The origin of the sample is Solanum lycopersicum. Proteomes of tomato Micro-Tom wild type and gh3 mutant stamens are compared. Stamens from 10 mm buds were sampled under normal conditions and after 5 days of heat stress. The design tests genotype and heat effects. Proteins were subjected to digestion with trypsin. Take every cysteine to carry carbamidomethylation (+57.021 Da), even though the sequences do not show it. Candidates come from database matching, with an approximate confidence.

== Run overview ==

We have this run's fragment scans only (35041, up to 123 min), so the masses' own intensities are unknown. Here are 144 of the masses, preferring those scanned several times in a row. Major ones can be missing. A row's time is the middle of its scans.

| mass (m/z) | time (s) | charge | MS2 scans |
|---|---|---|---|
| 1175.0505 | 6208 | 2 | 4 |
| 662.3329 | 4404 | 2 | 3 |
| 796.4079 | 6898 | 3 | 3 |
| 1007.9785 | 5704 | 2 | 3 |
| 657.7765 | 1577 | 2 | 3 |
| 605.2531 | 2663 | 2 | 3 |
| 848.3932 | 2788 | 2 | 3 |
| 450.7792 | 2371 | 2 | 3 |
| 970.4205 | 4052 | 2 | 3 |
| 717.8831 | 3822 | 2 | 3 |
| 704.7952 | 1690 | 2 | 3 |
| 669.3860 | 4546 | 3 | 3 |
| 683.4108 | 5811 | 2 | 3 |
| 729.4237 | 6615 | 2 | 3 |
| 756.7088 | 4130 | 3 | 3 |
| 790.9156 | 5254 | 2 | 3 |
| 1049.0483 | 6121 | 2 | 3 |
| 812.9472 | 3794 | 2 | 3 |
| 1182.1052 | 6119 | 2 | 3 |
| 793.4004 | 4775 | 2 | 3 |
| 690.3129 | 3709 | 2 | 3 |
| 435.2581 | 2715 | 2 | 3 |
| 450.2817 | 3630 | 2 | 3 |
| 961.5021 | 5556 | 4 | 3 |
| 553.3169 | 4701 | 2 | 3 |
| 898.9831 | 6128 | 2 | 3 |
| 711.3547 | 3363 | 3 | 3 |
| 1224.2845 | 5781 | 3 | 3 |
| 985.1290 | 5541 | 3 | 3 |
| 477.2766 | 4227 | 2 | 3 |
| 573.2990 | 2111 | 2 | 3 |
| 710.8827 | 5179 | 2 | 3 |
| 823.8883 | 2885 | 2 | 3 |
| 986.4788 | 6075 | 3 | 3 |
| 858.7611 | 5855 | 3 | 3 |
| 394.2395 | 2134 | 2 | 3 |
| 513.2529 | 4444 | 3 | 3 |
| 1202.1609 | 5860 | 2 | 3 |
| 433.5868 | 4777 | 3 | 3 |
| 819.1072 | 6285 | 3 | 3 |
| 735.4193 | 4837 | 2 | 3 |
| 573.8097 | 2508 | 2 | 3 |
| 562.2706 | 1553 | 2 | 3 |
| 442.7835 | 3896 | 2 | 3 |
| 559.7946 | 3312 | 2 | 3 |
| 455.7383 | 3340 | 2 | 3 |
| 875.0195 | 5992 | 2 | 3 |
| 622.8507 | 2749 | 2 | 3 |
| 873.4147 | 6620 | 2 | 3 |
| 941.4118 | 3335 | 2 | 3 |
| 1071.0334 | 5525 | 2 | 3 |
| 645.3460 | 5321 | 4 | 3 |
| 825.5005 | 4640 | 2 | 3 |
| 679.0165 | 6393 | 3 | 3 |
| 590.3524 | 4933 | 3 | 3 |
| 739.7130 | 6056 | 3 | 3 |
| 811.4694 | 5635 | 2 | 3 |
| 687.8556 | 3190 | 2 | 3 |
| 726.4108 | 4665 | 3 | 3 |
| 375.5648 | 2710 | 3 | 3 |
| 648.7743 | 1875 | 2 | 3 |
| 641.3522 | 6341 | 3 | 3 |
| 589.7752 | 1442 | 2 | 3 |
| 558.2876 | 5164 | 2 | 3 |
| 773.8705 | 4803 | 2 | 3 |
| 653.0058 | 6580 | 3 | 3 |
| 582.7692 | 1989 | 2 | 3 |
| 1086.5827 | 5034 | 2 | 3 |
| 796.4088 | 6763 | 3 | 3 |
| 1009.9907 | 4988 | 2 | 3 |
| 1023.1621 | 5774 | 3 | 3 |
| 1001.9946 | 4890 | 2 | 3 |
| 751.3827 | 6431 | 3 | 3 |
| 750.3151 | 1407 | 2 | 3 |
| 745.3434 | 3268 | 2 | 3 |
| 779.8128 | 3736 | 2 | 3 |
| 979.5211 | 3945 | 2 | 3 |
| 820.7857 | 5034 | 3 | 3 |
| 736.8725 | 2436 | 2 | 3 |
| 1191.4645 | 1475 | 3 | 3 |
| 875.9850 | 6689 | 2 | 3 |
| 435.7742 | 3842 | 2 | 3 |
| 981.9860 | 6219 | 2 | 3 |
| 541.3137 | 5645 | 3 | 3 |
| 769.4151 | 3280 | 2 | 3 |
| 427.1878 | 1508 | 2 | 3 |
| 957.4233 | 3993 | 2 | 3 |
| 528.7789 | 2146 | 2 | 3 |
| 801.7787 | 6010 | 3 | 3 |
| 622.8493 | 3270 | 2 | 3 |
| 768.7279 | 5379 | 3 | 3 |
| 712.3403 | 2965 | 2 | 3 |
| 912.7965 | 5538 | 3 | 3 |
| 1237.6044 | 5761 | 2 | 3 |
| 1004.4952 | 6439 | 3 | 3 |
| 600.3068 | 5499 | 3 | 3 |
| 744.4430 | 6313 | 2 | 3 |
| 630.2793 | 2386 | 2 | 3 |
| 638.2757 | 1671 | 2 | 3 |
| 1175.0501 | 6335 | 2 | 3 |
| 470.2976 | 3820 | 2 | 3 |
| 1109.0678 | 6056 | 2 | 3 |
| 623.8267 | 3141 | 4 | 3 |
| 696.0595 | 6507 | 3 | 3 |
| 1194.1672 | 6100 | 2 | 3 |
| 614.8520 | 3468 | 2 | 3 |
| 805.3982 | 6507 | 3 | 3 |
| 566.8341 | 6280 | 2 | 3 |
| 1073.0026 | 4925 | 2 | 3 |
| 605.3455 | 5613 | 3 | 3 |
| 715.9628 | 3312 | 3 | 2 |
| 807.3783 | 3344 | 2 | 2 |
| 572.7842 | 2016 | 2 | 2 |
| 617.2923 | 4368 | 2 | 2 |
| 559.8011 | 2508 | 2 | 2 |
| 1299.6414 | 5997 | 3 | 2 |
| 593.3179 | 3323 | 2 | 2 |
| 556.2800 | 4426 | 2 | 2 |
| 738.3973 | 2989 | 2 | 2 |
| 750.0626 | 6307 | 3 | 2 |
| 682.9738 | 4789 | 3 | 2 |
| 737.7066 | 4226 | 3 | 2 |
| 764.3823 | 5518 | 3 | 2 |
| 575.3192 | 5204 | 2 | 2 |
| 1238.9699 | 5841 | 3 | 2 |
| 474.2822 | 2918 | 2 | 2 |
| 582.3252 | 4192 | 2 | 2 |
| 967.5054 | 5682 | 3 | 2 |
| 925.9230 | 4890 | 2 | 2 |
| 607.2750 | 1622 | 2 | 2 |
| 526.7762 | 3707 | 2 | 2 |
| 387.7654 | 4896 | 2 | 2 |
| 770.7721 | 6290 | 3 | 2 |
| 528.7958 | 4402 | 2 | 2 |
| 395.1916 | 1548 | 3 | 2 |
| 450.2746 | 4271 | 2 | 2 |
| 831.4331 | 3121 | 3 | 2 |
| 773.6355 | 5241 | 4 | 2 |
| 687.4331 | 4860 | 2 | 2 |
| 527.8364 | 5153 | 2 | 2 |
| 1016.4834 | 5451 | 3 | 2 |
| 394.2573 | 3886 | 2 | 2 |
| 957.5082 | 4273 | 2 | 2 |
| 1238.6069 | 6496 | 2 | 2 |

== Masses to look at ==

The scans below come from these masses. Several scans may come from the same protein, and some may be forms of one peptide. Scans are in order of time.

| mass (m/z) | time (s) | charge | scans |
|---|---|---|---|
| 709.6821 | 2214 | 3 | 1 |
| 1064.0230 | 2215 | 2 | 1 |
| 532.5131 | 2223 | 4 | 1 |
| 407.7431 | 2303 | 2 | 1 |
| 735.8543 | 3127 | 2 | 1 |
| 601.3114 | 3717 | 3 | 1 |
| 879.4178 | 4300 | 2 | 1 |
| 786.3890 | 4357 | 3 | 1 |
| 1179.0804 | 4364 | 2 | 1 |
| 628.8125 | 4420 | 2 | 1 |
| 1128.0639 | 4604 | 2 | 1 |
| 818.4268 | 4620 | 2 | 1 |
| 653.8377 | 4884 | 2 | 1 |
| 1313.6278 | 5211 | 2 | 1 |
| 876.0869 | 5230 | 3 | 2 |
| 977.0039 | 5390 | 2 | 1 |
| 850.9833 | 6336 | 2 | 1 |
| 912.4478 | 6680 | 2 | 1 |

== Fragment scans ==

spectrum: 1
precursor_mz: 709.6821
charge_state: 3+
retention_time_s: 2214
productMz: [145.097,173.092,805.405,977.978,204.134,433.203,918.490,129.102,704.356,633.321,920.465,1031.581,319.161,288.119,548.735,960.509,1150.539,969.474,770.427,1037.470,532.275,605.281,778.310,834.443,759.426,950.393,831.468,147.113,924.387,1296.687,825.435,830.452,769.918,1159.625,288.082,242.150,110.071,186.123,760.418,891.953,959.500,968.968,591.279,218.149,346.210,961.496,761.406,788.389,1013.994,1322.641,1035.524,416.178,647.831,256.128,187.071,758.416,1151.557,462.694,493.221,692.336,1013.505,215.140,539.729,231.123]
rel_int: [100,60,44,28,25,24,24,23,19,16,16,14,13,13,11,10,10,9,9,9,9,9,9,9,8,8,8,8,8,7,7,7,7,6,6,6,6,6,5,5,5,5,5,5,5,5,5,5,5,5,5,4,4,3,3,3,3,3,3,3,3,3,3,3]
Likeliest peptide: TADGDEGGKHQLITATVNDGK
Confidence in the match: secure, 99%
Annotation: imm(H) at 110.071, y1-H2O at 129.102, a2 at 145.097, y1 at 147.113, b2 at 173.092, y2-H2O at 186.123, int AD at 187.071, y2 at 204.134, int IT at 215.140, int QL at 242.150, int DGD at 288.082, b3 at 288.119, y3 at 319.161, b9++ at 416.178, y4 at 433.203, y5 at 532.275, b11-H2O++ at 539.729, b11++ at 548.735, b12++ at 605.281, y6 at 633.321, y7 at 704.356, y15-NH3++ at 761.406, y15++ at 769.918, y8-NH3 at 788.389, y8 at 805.405, y16-H2O++ at 825.435, y16++ at 834.443, y17++ at 891.953, y9 at 918.490, y18++ at 920.465, b10-H2O at 950.393, y19-H2O++ at 968.968, y19-NH3++ at 969.474, y19++ at 977.978, y20++ at 1013.505, y10 at 1031.581, y11 at 1159.625, y12 at 1296.687, b13 at 1322.641

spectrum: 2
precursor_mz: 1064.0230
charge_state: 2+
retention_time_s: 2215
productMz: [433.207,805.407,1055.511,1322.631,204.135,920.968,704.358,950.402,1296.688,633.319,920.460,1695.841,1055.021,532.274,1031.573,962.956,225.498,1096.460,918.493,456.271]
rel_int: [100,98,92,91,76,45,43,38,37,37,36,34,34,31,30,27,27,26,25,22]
The same neutral mass as scan 1, in a different charge state and at about the same time. Recurring here: that scan's y5, y6, y7, y8, y9, y10, y12 and y18++.
Likeliest peptide: TADGDEGGKHQLITATVNDGK
Confidence in the match: secure, 99%
Annotation: y2 at 204.135, y4 at 433.207, y5 at 532.274, y6 at 633.319, y7 at 704.358, y8 at 805.407, y9 at 918.493, y18++ at 920.460, y18++ 13C at 920.968, b10-H2O at 950.402, y10 at 1031.573, precursor-H2O++ at 1055.021, precursor-NH3++ at 1055.511, b11 at 1096.460, y12 at 1296.688, b13 at 1322.631

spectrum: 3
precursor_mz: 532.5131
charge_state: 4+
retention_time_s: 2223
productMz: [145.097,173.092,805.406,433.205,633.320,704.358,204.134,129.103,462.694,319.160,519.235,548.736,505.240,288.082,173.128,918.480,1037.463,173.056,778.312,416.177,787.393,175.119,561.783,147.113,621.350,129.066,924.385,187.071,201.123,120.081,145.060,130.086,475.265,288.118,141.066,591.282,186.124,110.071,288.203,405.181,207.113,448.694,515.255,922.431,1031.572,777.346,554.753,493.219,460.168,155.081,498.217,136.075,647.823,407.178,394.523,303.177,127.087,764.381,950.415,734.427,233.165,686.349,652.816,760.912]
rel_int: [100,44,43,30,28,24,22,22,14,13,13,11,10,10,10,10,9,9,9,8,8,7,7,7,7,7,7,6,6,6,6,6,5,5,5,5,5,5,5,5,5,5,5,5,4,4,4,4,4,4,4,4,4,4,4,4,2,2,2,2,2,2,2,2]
Same neutral mass as scan 1, at another charge and at about the same time. Recurring here: scan 1's y1, y2, y3, y4, y6, y7, y8 and y10.
Likeliest peptide: TADGDEGGKHQLITATVNDGK
Confidence in the match: secure, 99%
Annotation: imm(H) at 110.071, y1-H2O at 129.103, y1-NH3 at 130.086, int DG-CO at 145.060, a2 at 145.097, y1 at 147.113, b2-H2O at 155.081, int DG at 173.056, b2 at 173.092, int TV-CO at 173.128, y2-H2O at 186.124, int AD at 187.071, int TV at 201.123, y2 at 204.134, int DGD at 288.082, b3 at 288.118, y3 at 319.160, b9++ at 416.177, y4 at 433.205, b5 at 460.168, b11++ at 548.736, y6 at 633.320, b13-H2O++ at 652.816, y7-H2O at 686.349, y7 at 704.358, y15-H2O++ at 760.912, y8-H2O at 787.393, y8 at 805.406, y10 at 1031.572

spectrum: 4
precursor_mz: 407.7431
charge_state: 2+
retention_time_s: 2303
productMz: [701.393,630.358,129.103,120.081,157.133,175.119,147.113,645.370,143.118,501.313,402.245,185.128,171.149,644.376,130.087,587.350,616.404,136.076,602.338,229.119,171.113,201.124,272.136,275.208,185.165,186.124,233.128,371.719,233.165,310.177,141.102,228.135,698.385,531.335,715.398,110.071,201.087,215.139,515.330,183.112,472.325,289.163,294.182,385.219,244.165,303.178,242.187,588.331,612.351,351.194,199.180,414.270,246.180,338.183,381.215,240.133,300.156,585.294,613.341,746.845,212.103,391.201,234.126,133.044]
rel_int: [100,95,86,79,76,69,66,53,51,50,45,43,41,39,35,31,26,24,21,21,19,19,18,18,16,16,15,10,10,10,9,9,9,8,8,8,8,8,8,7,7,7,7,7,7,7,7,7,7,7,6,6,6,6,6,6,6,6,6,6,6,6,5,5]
Likeliest peptide: LAEVLNR
Confidence in the match: secure, 99%
Annotation: a2 at 157.133, y1 at 175.119, b2 at 185.128, y2-NH3 at 272.136, y2 at 289.163, int AEV at 300.156, y3-NH3 at 385.219, y3 at 402.245, y4 at 501.313, y5-H2O at 612.351, y5 at 630.358, y6 at 701.393

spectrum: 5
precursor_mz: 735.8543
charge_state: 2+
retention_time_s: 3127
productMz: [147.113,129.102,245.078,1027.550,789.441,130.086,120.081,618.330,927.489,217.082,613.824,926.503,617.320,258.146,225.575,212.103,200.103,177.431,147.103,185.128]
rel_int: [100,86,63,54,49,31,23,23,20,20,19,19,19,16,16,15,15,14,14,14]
Likeliest peptide: unassigned

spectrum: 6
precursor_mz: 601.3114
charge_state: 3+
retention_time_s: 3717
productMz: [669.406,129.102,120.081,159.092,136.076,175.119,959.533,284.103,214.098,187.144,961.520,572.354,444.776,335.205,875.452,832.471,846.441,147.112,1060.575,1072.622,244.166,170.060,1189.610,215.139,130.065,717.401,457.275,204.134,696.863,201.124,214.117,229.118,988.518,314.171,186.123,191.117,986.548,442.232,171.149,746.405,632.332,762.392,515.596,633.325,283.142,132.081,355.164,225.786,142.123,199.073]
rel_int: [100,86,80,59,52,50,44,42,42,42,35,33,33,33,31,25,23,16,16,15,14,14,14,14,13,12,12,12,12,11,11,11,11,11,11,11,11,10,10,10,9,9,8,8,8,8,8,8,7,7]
Likeliest peptide: WNPSKEVEYPGQVLR
Confidence in the match: secure, 99%
Annotation: imm(Y) at 136.076, imm(W) at 159.092, y1 at 175.119, int PGQ at 283.142, b2-NH3 at 284.103, y6++ at 335.205, int PSKE at 442.232, y5 at 572.354, y6 at 669.406, y7 at 832.471, y8 at 961.520, y9 at 1060.575, y10 at 1189.610

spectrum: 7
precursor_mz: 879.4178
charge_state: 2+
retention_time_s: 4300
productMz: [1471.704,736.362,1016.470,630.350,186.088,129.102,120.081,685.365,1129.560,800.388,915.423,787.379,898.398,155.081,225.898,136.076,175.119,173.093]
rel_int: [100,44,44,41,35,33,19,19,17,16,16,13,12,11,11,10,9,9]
Likeliest peptide: NATPGSTLTDDYFLSR
Confidence in the match: secure, 99%
Annotation: imm(F) at 120.081, imm(Y) at 136.076, int PG at 155.081, int AT at 173.093, y1 at 175.119, b2 at 186.088, y5 at 685.365, y13++ at 736.362, y6 at 800.388, y7-NH3 at 898.398, y7 at 915.423, y8 at 1016.470, y9 at 1129.560, y13 at 1471.704

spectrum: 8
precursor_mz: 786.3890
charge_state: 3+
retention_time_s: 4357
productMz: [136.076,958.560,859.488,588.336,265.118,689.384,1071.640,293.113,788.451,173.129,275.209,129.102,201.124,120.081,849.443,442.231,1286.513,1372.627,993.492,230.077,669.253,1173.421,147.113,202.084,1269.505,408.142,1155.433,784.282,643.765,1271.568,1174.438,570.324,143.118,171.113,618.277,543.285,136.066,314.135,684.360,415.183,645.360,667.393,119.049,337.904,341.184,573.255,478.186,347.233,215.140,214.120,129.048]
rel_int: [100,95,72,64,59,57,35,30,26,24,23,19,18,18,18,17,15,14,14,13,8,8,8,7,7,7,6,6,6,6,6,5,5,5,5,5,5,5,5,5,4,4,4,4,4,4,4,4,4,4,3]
Likeliest peptide: YEDNFDSTSNLIVAVTPTDKK
Confidence in the match: secure, 99%
Annotation: imm(F) at 120.081, y1-H2O at 129.102, imm(Y) at 136.076, int VA-CO at 143.118, y1 at 147.113, int VA at 171.113, int VT-CO at 173.129, int VT at 201.124, int SN at 202.084, int DN at 230.077, a2 at 265.118, y2 at 275.209, b2 at 293.113, int PTD at 314.135, b3 at 408.142, int TPTD at 415.183, int PTDK at 442.231, y5-H2O at 570.324, y5 at 588.336, b5 at 669.253, y6 at 689.384, b6 at 784.282, y7 at 788.451, y8 at 859.488, y9 at 958.560, y10 at 1071.640, b10-H2O at 1155.433, b11-NH3 at 1269.505, b11 at 1286.513

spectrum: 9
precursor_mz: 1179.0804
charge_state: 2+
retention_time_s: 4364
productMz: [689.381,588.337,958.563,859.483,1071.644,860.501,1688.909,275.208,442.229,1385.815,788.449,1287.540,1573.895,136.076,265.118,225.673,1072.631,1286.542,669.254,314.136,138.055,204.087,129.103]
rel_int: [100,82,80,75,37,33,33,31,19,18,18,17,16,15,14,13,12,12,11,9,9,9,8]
Same neutral mass as scan 8, at another charge and at about the same time. Recurring here: scan 8's b5, y2, y5, y6, y7, y8, y9 and y10.
Likeliest peptide: YEDNFDSTSNLIVAVTPTDKK
Confidence in the match: secure, 99%
Annotation: y1-H2O at 129.103, imm(Y) at 136.076, a2 at 265.118, y2 at 275.208, int PTD at 314.136, int PTDK at 442.229, y5 at 588.337, b5 at 669.254, y6 at 689.381, y7 at 788.449, y8 at 859.483, y9 at 958.563, y10 at 1071.644, b11 at 1286.542, b11 13C at 1287.540, y13 at 1385.815, y15 at 1573.895, y16 at 1688.909

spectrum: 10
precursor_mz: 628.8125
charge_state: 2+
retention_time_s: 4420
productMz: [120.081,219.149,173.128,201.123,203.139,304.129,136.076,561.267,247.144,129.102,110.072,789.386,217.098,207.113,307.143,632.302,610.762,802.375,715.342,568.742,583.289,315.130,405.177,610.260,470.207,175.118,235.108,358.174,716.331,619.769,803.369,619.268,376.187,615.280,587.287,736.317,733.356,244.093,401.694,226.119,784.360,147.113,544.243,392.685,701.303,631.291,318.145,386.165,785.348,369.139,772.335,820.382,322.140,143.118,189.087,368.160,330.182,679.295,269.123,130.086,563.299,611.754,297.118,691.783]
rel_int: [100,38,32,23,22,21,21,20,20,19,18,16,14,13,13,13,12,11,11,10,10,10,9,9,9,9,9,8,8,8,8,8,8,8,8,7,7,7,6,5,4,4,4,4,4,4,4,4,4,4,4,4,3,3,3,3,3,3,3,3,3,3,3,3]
Likeliest peptide: FVENAATSFSIA
Confidence in the match: secure, 99%
Annotation: imm(F) at 120.081, int SI-CO at 173.128, int TS at 189.087, int SI at 201.123, y2 at 203.139, int SF-CO at 207.113, int SF-H2O at 217.098, a2 at 219.149, int SF at 235.108, int EN at 244.093, b2 at 247.144, int ENA-H2O at 297.118, int SFS-H2O at 304.129, int ENA at 315.130, int SFS at 322.140, b3-H2O at 358.174, b3 at 376.187, int ENAA at 386.165, b5-NH3 at 544.243, b5 at 561.267, b6-NH3 at 615.280, b6 at 632.302, b7-H2O at 715.342, b7-NH3 at 716.331, b7 at 733.356, b8-H2O at 802.375, b8 at 820.382

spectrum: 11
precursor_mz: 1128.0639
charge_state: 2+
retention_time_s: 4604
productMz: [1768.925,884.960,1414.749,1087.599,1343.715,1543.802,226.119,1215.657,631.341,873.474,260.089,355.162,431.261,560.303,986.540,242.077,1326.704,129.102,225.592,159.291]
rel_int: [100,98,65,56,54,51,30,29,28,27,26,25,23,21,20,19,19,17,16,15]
Likeliest peptide: GSDINPQEAQQTLEIAEANVK
Confidence in the match: secure, 99%
Annotation: y1-H2O at 129.102, int PQ at 226.119, b3-H2O at 242.077, b3 at 260.089, b4-H2O at 355.162, y4 at 431.261, y5 at 560.303, y6 at 631.341, y8 at 873.474, y16++ at 884.960, y9 at 986.540, y10 at 1087.599, y11 at 1215.657, y12-NH3 at 1326.704, y12 at 1343.715, y13 at 1414.749, y14 at 1543.802, y16 at 1768.925

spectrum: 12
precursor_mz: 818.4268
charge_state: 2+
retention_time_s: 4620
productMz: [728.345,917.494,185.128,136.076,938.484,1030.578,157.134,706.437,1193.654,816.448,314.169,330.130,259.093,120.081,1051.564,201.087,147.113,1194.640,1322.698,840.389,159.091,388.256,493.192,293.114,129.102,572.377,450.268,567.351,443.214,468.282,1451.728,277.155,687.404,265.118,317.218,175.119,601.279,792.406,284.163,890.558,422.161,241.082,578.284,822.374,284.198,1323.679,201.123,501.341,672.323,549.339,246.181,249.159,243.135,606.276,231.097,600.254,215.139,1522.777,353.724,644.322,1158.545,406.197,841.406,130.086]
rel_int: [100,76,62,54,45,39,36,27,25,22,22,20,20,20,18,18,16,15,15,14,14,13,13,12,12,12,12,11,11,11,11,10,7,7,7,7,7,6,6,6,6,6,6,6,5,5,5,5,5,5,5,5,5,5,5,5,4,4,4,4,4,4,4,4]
Likeliest peptide: IAEEYLTEDALAAVK
Confidence in the match: secure, 99%
Annotation: y1-H2O at 129.102, y1-NH3 at 130.086, imm(Y) at 136.076, y1 at 147.113, a2 at 157.134, b2 at 185.128, int AE at 201.087, int LT at 215.139, int TE at 231.097, int EE-H2O at 241.082, y2 at 246.181, int YL-CO at 249.159, int EE at 259.093, int EY-CO at 265.118, int YL at 277.155, int EY at 293.114, b3 at 314.169, y3 at 317.218, int AEE at 330.130, y4 at 388.256, int EYL at 406.197, b4 at 443.214, int AEEY at 493.192, y5 at 501.341, y6 at 572.377, a5 at 578.284, b5 at 606.276, y7 at 687.404, y8 at 816.448, y9 at 917.494, y10 at 1030.578, y13 at 1451.728, y14 at 1522.777
Another precursor seems to contribute: AIVTTVIPIPPEEEK, charge 2, m/z 818.46; its peaks: b3 at 284.198, y6 at 728.345, y8 at 938.484, y9 at 1051.564

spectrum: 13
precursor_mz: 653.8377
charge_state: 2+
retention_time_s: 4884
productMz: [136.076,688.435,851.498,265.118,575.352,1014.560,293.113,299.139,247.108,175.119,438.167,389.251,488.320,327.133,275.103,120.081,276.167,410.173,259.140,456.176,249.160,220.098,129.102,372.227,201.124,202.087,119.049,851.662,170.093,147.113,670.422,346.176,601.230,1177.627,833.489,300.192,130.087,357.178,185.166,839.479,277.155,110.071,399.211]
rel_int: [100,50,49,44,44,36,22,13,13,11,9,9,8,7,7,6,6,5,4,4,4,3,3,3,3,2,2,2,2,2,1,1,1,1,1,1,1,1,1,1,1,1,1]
Likeliest peptide: EYYYLSVLTR
Confidence in the match: secure, 99%
Annotation: imm(Y) at 136.076, y1 at 175.119, int LS at 201.124, int YL-CO at 249.160, y2-NH3 at 259.140, a2 at 265.118, b2-H2O at 275.103, y2 at 276.167, int YL at 277.155, b2 at 293.113, int YY-CO at 299.139, int LSV at 300.192, int YY at 327.133, y3-NH3 at 372.227, y3 at 389.251, b3-H2O at 438.167, b3 at 456.176, y4 at 488.320, y5 at 575.352, b4-H2O at 601.230, y6-H2O at 670.422, y6 at 688.435, y7-H2O at 833.489, y7 at 851.498, y8 at 1014.560, y9 at 1177.627

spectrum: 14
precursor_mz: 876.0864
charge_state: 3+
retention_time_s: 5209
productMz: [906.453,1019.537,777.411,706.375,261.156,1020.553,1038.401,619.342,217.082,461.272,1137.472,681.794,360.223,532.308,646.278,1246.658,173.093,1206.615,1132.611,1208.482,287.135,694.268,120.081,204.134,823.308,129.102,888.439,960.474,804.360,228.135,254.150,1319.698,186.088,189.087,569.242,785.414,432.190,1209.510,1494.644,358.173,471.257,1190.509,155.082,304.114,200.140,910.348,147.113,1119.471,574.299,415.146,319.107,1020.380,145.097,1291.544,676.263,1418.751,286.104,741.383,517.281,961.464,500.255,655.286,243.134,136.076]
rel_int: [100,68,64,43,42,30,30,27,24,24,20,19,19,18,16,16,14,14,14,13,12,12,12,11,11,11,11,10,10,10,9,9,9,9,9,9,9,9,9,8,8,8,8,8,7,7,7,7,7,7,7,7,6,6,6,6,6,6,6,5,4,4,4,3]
Likeliest peptide: TDSEGGFESGAVATANLLEASSATVGGK
Confidence in the match: secure, 99%
Annotation: imm(F) at 120.081, y1-H2O at 129.102, int AT-CO at 145.097, y1 at 147.113, int AT-H2O at 155.082, int AT at 173.093, int AN at 186.088, a2 at 189.087, int NL-CO at 200.140, y2 at 204.134, b2 at 217.082, int NL at 228.135, int LE at 243.134, y3 at 261.156, b3-H2O at 286.104, int TAN at 287.135, b3 at 304.114, int ATAN at 358.173, y4 at 360.223, b4-H2O at 415.146, y5 at 461.272, y6 at 532.308, y7 at 619.342, b7-H2O at 676.263, b7 at 694.268, y8 at 706.375, y9 at 777.411, b8 at 823.308, y10-H2O at 888.439, y10 at 906.453, b9 at 910.348, y11 at 1019.537, b11-H2O at 1020.380, b11 at 1038.401, y12 at 1132.611, b12 at 1137.472, y13 at 1246.658, b14-H2O at 1291.544, y15 at 1418.751, b16 at 1494.644

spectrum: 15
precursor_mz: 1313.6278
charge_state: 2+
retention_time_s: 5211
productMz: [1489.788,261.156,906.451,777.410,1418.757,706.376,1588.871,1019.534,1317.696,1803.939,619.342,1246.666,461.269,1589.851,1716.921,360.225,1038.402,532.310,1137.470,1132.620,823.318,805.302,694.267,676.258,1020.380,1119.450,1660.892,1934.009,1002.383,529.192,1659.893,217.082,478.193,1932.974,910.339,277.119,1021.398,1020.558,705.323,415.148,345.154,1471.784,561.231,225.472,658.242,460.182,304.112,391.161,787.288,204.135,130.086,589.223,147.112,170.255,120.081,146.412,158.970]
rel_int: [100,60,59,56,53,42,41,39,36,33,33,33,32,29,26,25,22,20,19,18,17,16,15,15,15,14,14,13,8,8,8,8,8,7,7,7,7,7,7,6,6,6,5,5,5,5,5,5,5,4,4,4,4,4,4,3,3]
Same neutral mass as scan 14, in a different charge state and at about the same time. Shared peaks include that scan's y7, y8, y9, y10, y11, y12, y13 and y15.
Likeliest peptide: TDSEGGFESGAVATANLLEASSATVGGK
Confidence in the match: secure, 99%
Annotation: imm(F) at 120.081, y1-NH3 at 130.086, y1 at 147.112, y2 at 204.135, b2 at 217.082, y3 at 261.156, int FE at 277.119, b3 at 304.112, y4 at 360.225, int EGGF at 391.161, b4-H2O at 415.148, y5 at 461.269, b6-H2O at 529.192, y6 at 532.310, y7 at 619.342, b7-H2O at 676.258, b7 at 694.267, y8 at 706.376, y9 at 777.410, b8-H2O at 805.302, b8 at 823.318, y10 at 906.451, b9 at 910.339, y11 at 1019.534, b11-H2O at 1020.380, b11 at 1038.402, b12-H2O at 1119.450, y12 at 1132.620, b12 at 1137.470, y13 at 1246.666, y14 at 1317.696, y15 at 1418.757, y16-H2O at 1471.784, y16 at 1489.788, y17 at 1588.871, y18 at 1659.893, y18 13C at 1660.892, y19 at 1716.921, y20 at 1803.939, y21 at 1932.974

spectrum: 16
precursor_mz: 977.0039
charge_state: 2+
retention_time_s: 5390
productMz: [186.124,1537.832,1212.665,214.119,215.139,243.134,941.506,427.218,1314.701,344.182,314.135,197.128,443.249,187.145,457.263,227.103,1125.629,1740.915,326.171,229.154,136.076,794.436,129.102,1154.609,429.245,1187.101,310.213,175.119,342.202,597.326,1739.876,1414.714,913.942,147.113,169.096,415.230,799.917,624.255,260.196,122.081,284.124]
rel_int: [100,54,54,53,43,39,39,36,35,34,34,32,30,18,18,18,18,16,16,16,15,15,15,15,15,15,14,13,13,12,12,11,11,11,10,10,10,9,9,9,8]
Likeliest peptide: NVSDPEVSALFSQYGVIK
Confidence in the match: probable, 90%
Annotation: y1-H2O at 129.102, imm(Y) at 136.076, y1 at 147.113, a2 at 186.124, b2 at 214.119, int PE at 227.103, y2 at 260.196, b3-NH3 at 284.124, int PEV at 326.171, int PEVSAL at 597.326, b6-H2O at 624.255, y7 at 794.436, y8 at 941.506, y10 at 1125.629, y11 at 1212.665, y14 at 1537.832, y16 at 1739.876

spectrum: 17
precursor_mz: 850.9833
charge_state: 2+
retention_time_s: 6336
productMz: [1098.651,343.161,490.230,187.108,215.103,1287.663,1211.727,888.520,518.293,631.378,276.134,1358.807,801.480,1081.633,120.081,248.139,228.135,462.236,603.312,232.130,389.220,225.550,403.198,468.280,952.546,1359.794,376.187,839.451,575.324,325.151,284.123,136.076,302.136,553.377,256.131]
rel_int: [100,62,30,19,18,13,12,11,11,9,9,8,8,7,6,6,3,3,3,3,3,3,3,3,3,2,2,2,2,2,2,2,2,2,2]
Likeliest peptide: DVQFLPISGLLGSNLK
Confidence in the match: secure, 99%
Annotation: imm(F) at 120.081, a2 at 187.108, b2 at 215.103, int VQ at 228.135, int QF-CO at 248.139, int QF at 276.134, b3-H2O at 325.151, b3 at 343.161, int QFL at 389.220, a4 at 462.236, int PISGL at 468.280, b4 at 490.230, y5 at 518.293, b5 at 603.312, y6 at 631.378, y8 at 801.480, y9 at 888.520, y11-NH3 at 1081.633, y11 at 1098.651, y12 at 1211.727, y13 at 1358.807

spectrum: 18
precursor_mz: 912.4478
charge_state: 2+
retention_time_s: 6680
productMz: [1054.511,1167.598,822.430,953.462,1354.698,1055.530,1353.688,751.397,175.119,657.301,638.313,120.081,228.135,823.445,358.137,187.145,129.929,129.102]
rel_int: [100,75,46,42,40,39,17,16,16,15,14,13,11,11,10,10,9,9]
Likeliest peptide: LNDQWLTMALMGGFAR
Confidence in the match: secure, 99%
Annotation: imm(F) at 120.081, y1 at 175.119, b2 at 228.135, int NDQ at 358.137, y6 at 638.313, b5 at 657.301, y7 at 751.397, y8 at 822.430, y9 at 953.462, y10 at 1054.511, y11 at 1167.598, y12 at 1353.688

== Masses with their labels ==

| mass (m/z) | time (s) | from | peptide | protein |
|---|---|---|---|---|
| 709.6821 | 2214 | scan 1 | TADGDEGGKHQLITATVNDGK | PSBP |
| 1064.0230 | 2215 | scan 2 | TADGDEGGKHQLITATVNDGK | PSBP |
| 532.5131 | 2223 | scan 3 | TADGDEGGKHQLITATVNDGK | PSBP |
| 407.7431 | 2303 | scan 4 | LAEVLNR | Aspergillus nuclease S1 (A0A3Q7F4A9) |
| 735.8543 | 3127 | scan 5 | not assigned | - |
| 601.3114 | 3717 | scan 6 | WNPSKEVEYPGQVLR | PSBP |
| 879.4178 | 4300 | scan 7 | NATPGSTLTDDYFLSR | Aspergillus nuclease S1 (A0A3Q7F4A9) |
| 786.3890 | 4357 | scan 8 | YEDNFDSTSNLIVAVTPTDKK | PSBP |
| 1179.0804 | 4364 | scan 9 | YEDNFDSTSNLIVAVTPTDKK | PSBP |
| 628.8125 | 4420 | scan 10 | FVENAATSFSIA | PSBP |
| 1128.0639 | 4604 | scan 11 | GSDINPQEAQQTLEIAEANVK | atpE |
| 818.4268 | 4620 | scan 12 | IAEEYLTEDALAAVK | Aspergillus nuclease S1 (A0A3Q7F4A9) |
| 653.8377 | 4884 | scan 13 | EYYYLSVLTR | PSBP |
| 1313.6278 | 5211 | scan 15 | TDSEGGFESGAVATANLLEASSATVGGK | a variant or close relative of PSBP |
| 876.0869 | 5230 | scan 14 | TDSEGGFESGAVATANLLEASSATVGGK | a variant or close relative of PSBP |
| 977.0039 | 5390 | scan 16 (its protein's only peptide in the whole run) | NVSDPEVSALFSQYGVIK | RRM domain-containing protein (A0A3Q7I6H8) (rests on one peptide) |
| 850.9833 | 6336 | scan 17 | DVQFLPISGLLGSNLK | Translation elongation factor EFTu/EF1A C-terminal domain-containing protein (A0A3Q7H0E4) |
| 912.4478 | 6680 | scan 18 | LNDQWLTMALMGGFAR | atpE |

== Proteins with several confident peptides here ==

- Scans 1, 2, 3, 6, 8, 9, 10, 13, 14 and 15: 6 peptides of Oxygen-evolving enhancer protein 2, chloroplastic (PSBP, P29795) or of its close relatives.
- Scans 4, 7 and 12: 3 peptides of Aspergillus nuclease S1 (A0A3Q7F4A9). These scans cover residues 36-50, 251-266 and 281-287 of its 298 residues.
- Scans 11 and 18: 2 peptides of ATP synthase epsilon chain, chloroplastic (atpE, Q2MI94). These scans cover residues 53-68 and 84-104 of its 133 residues.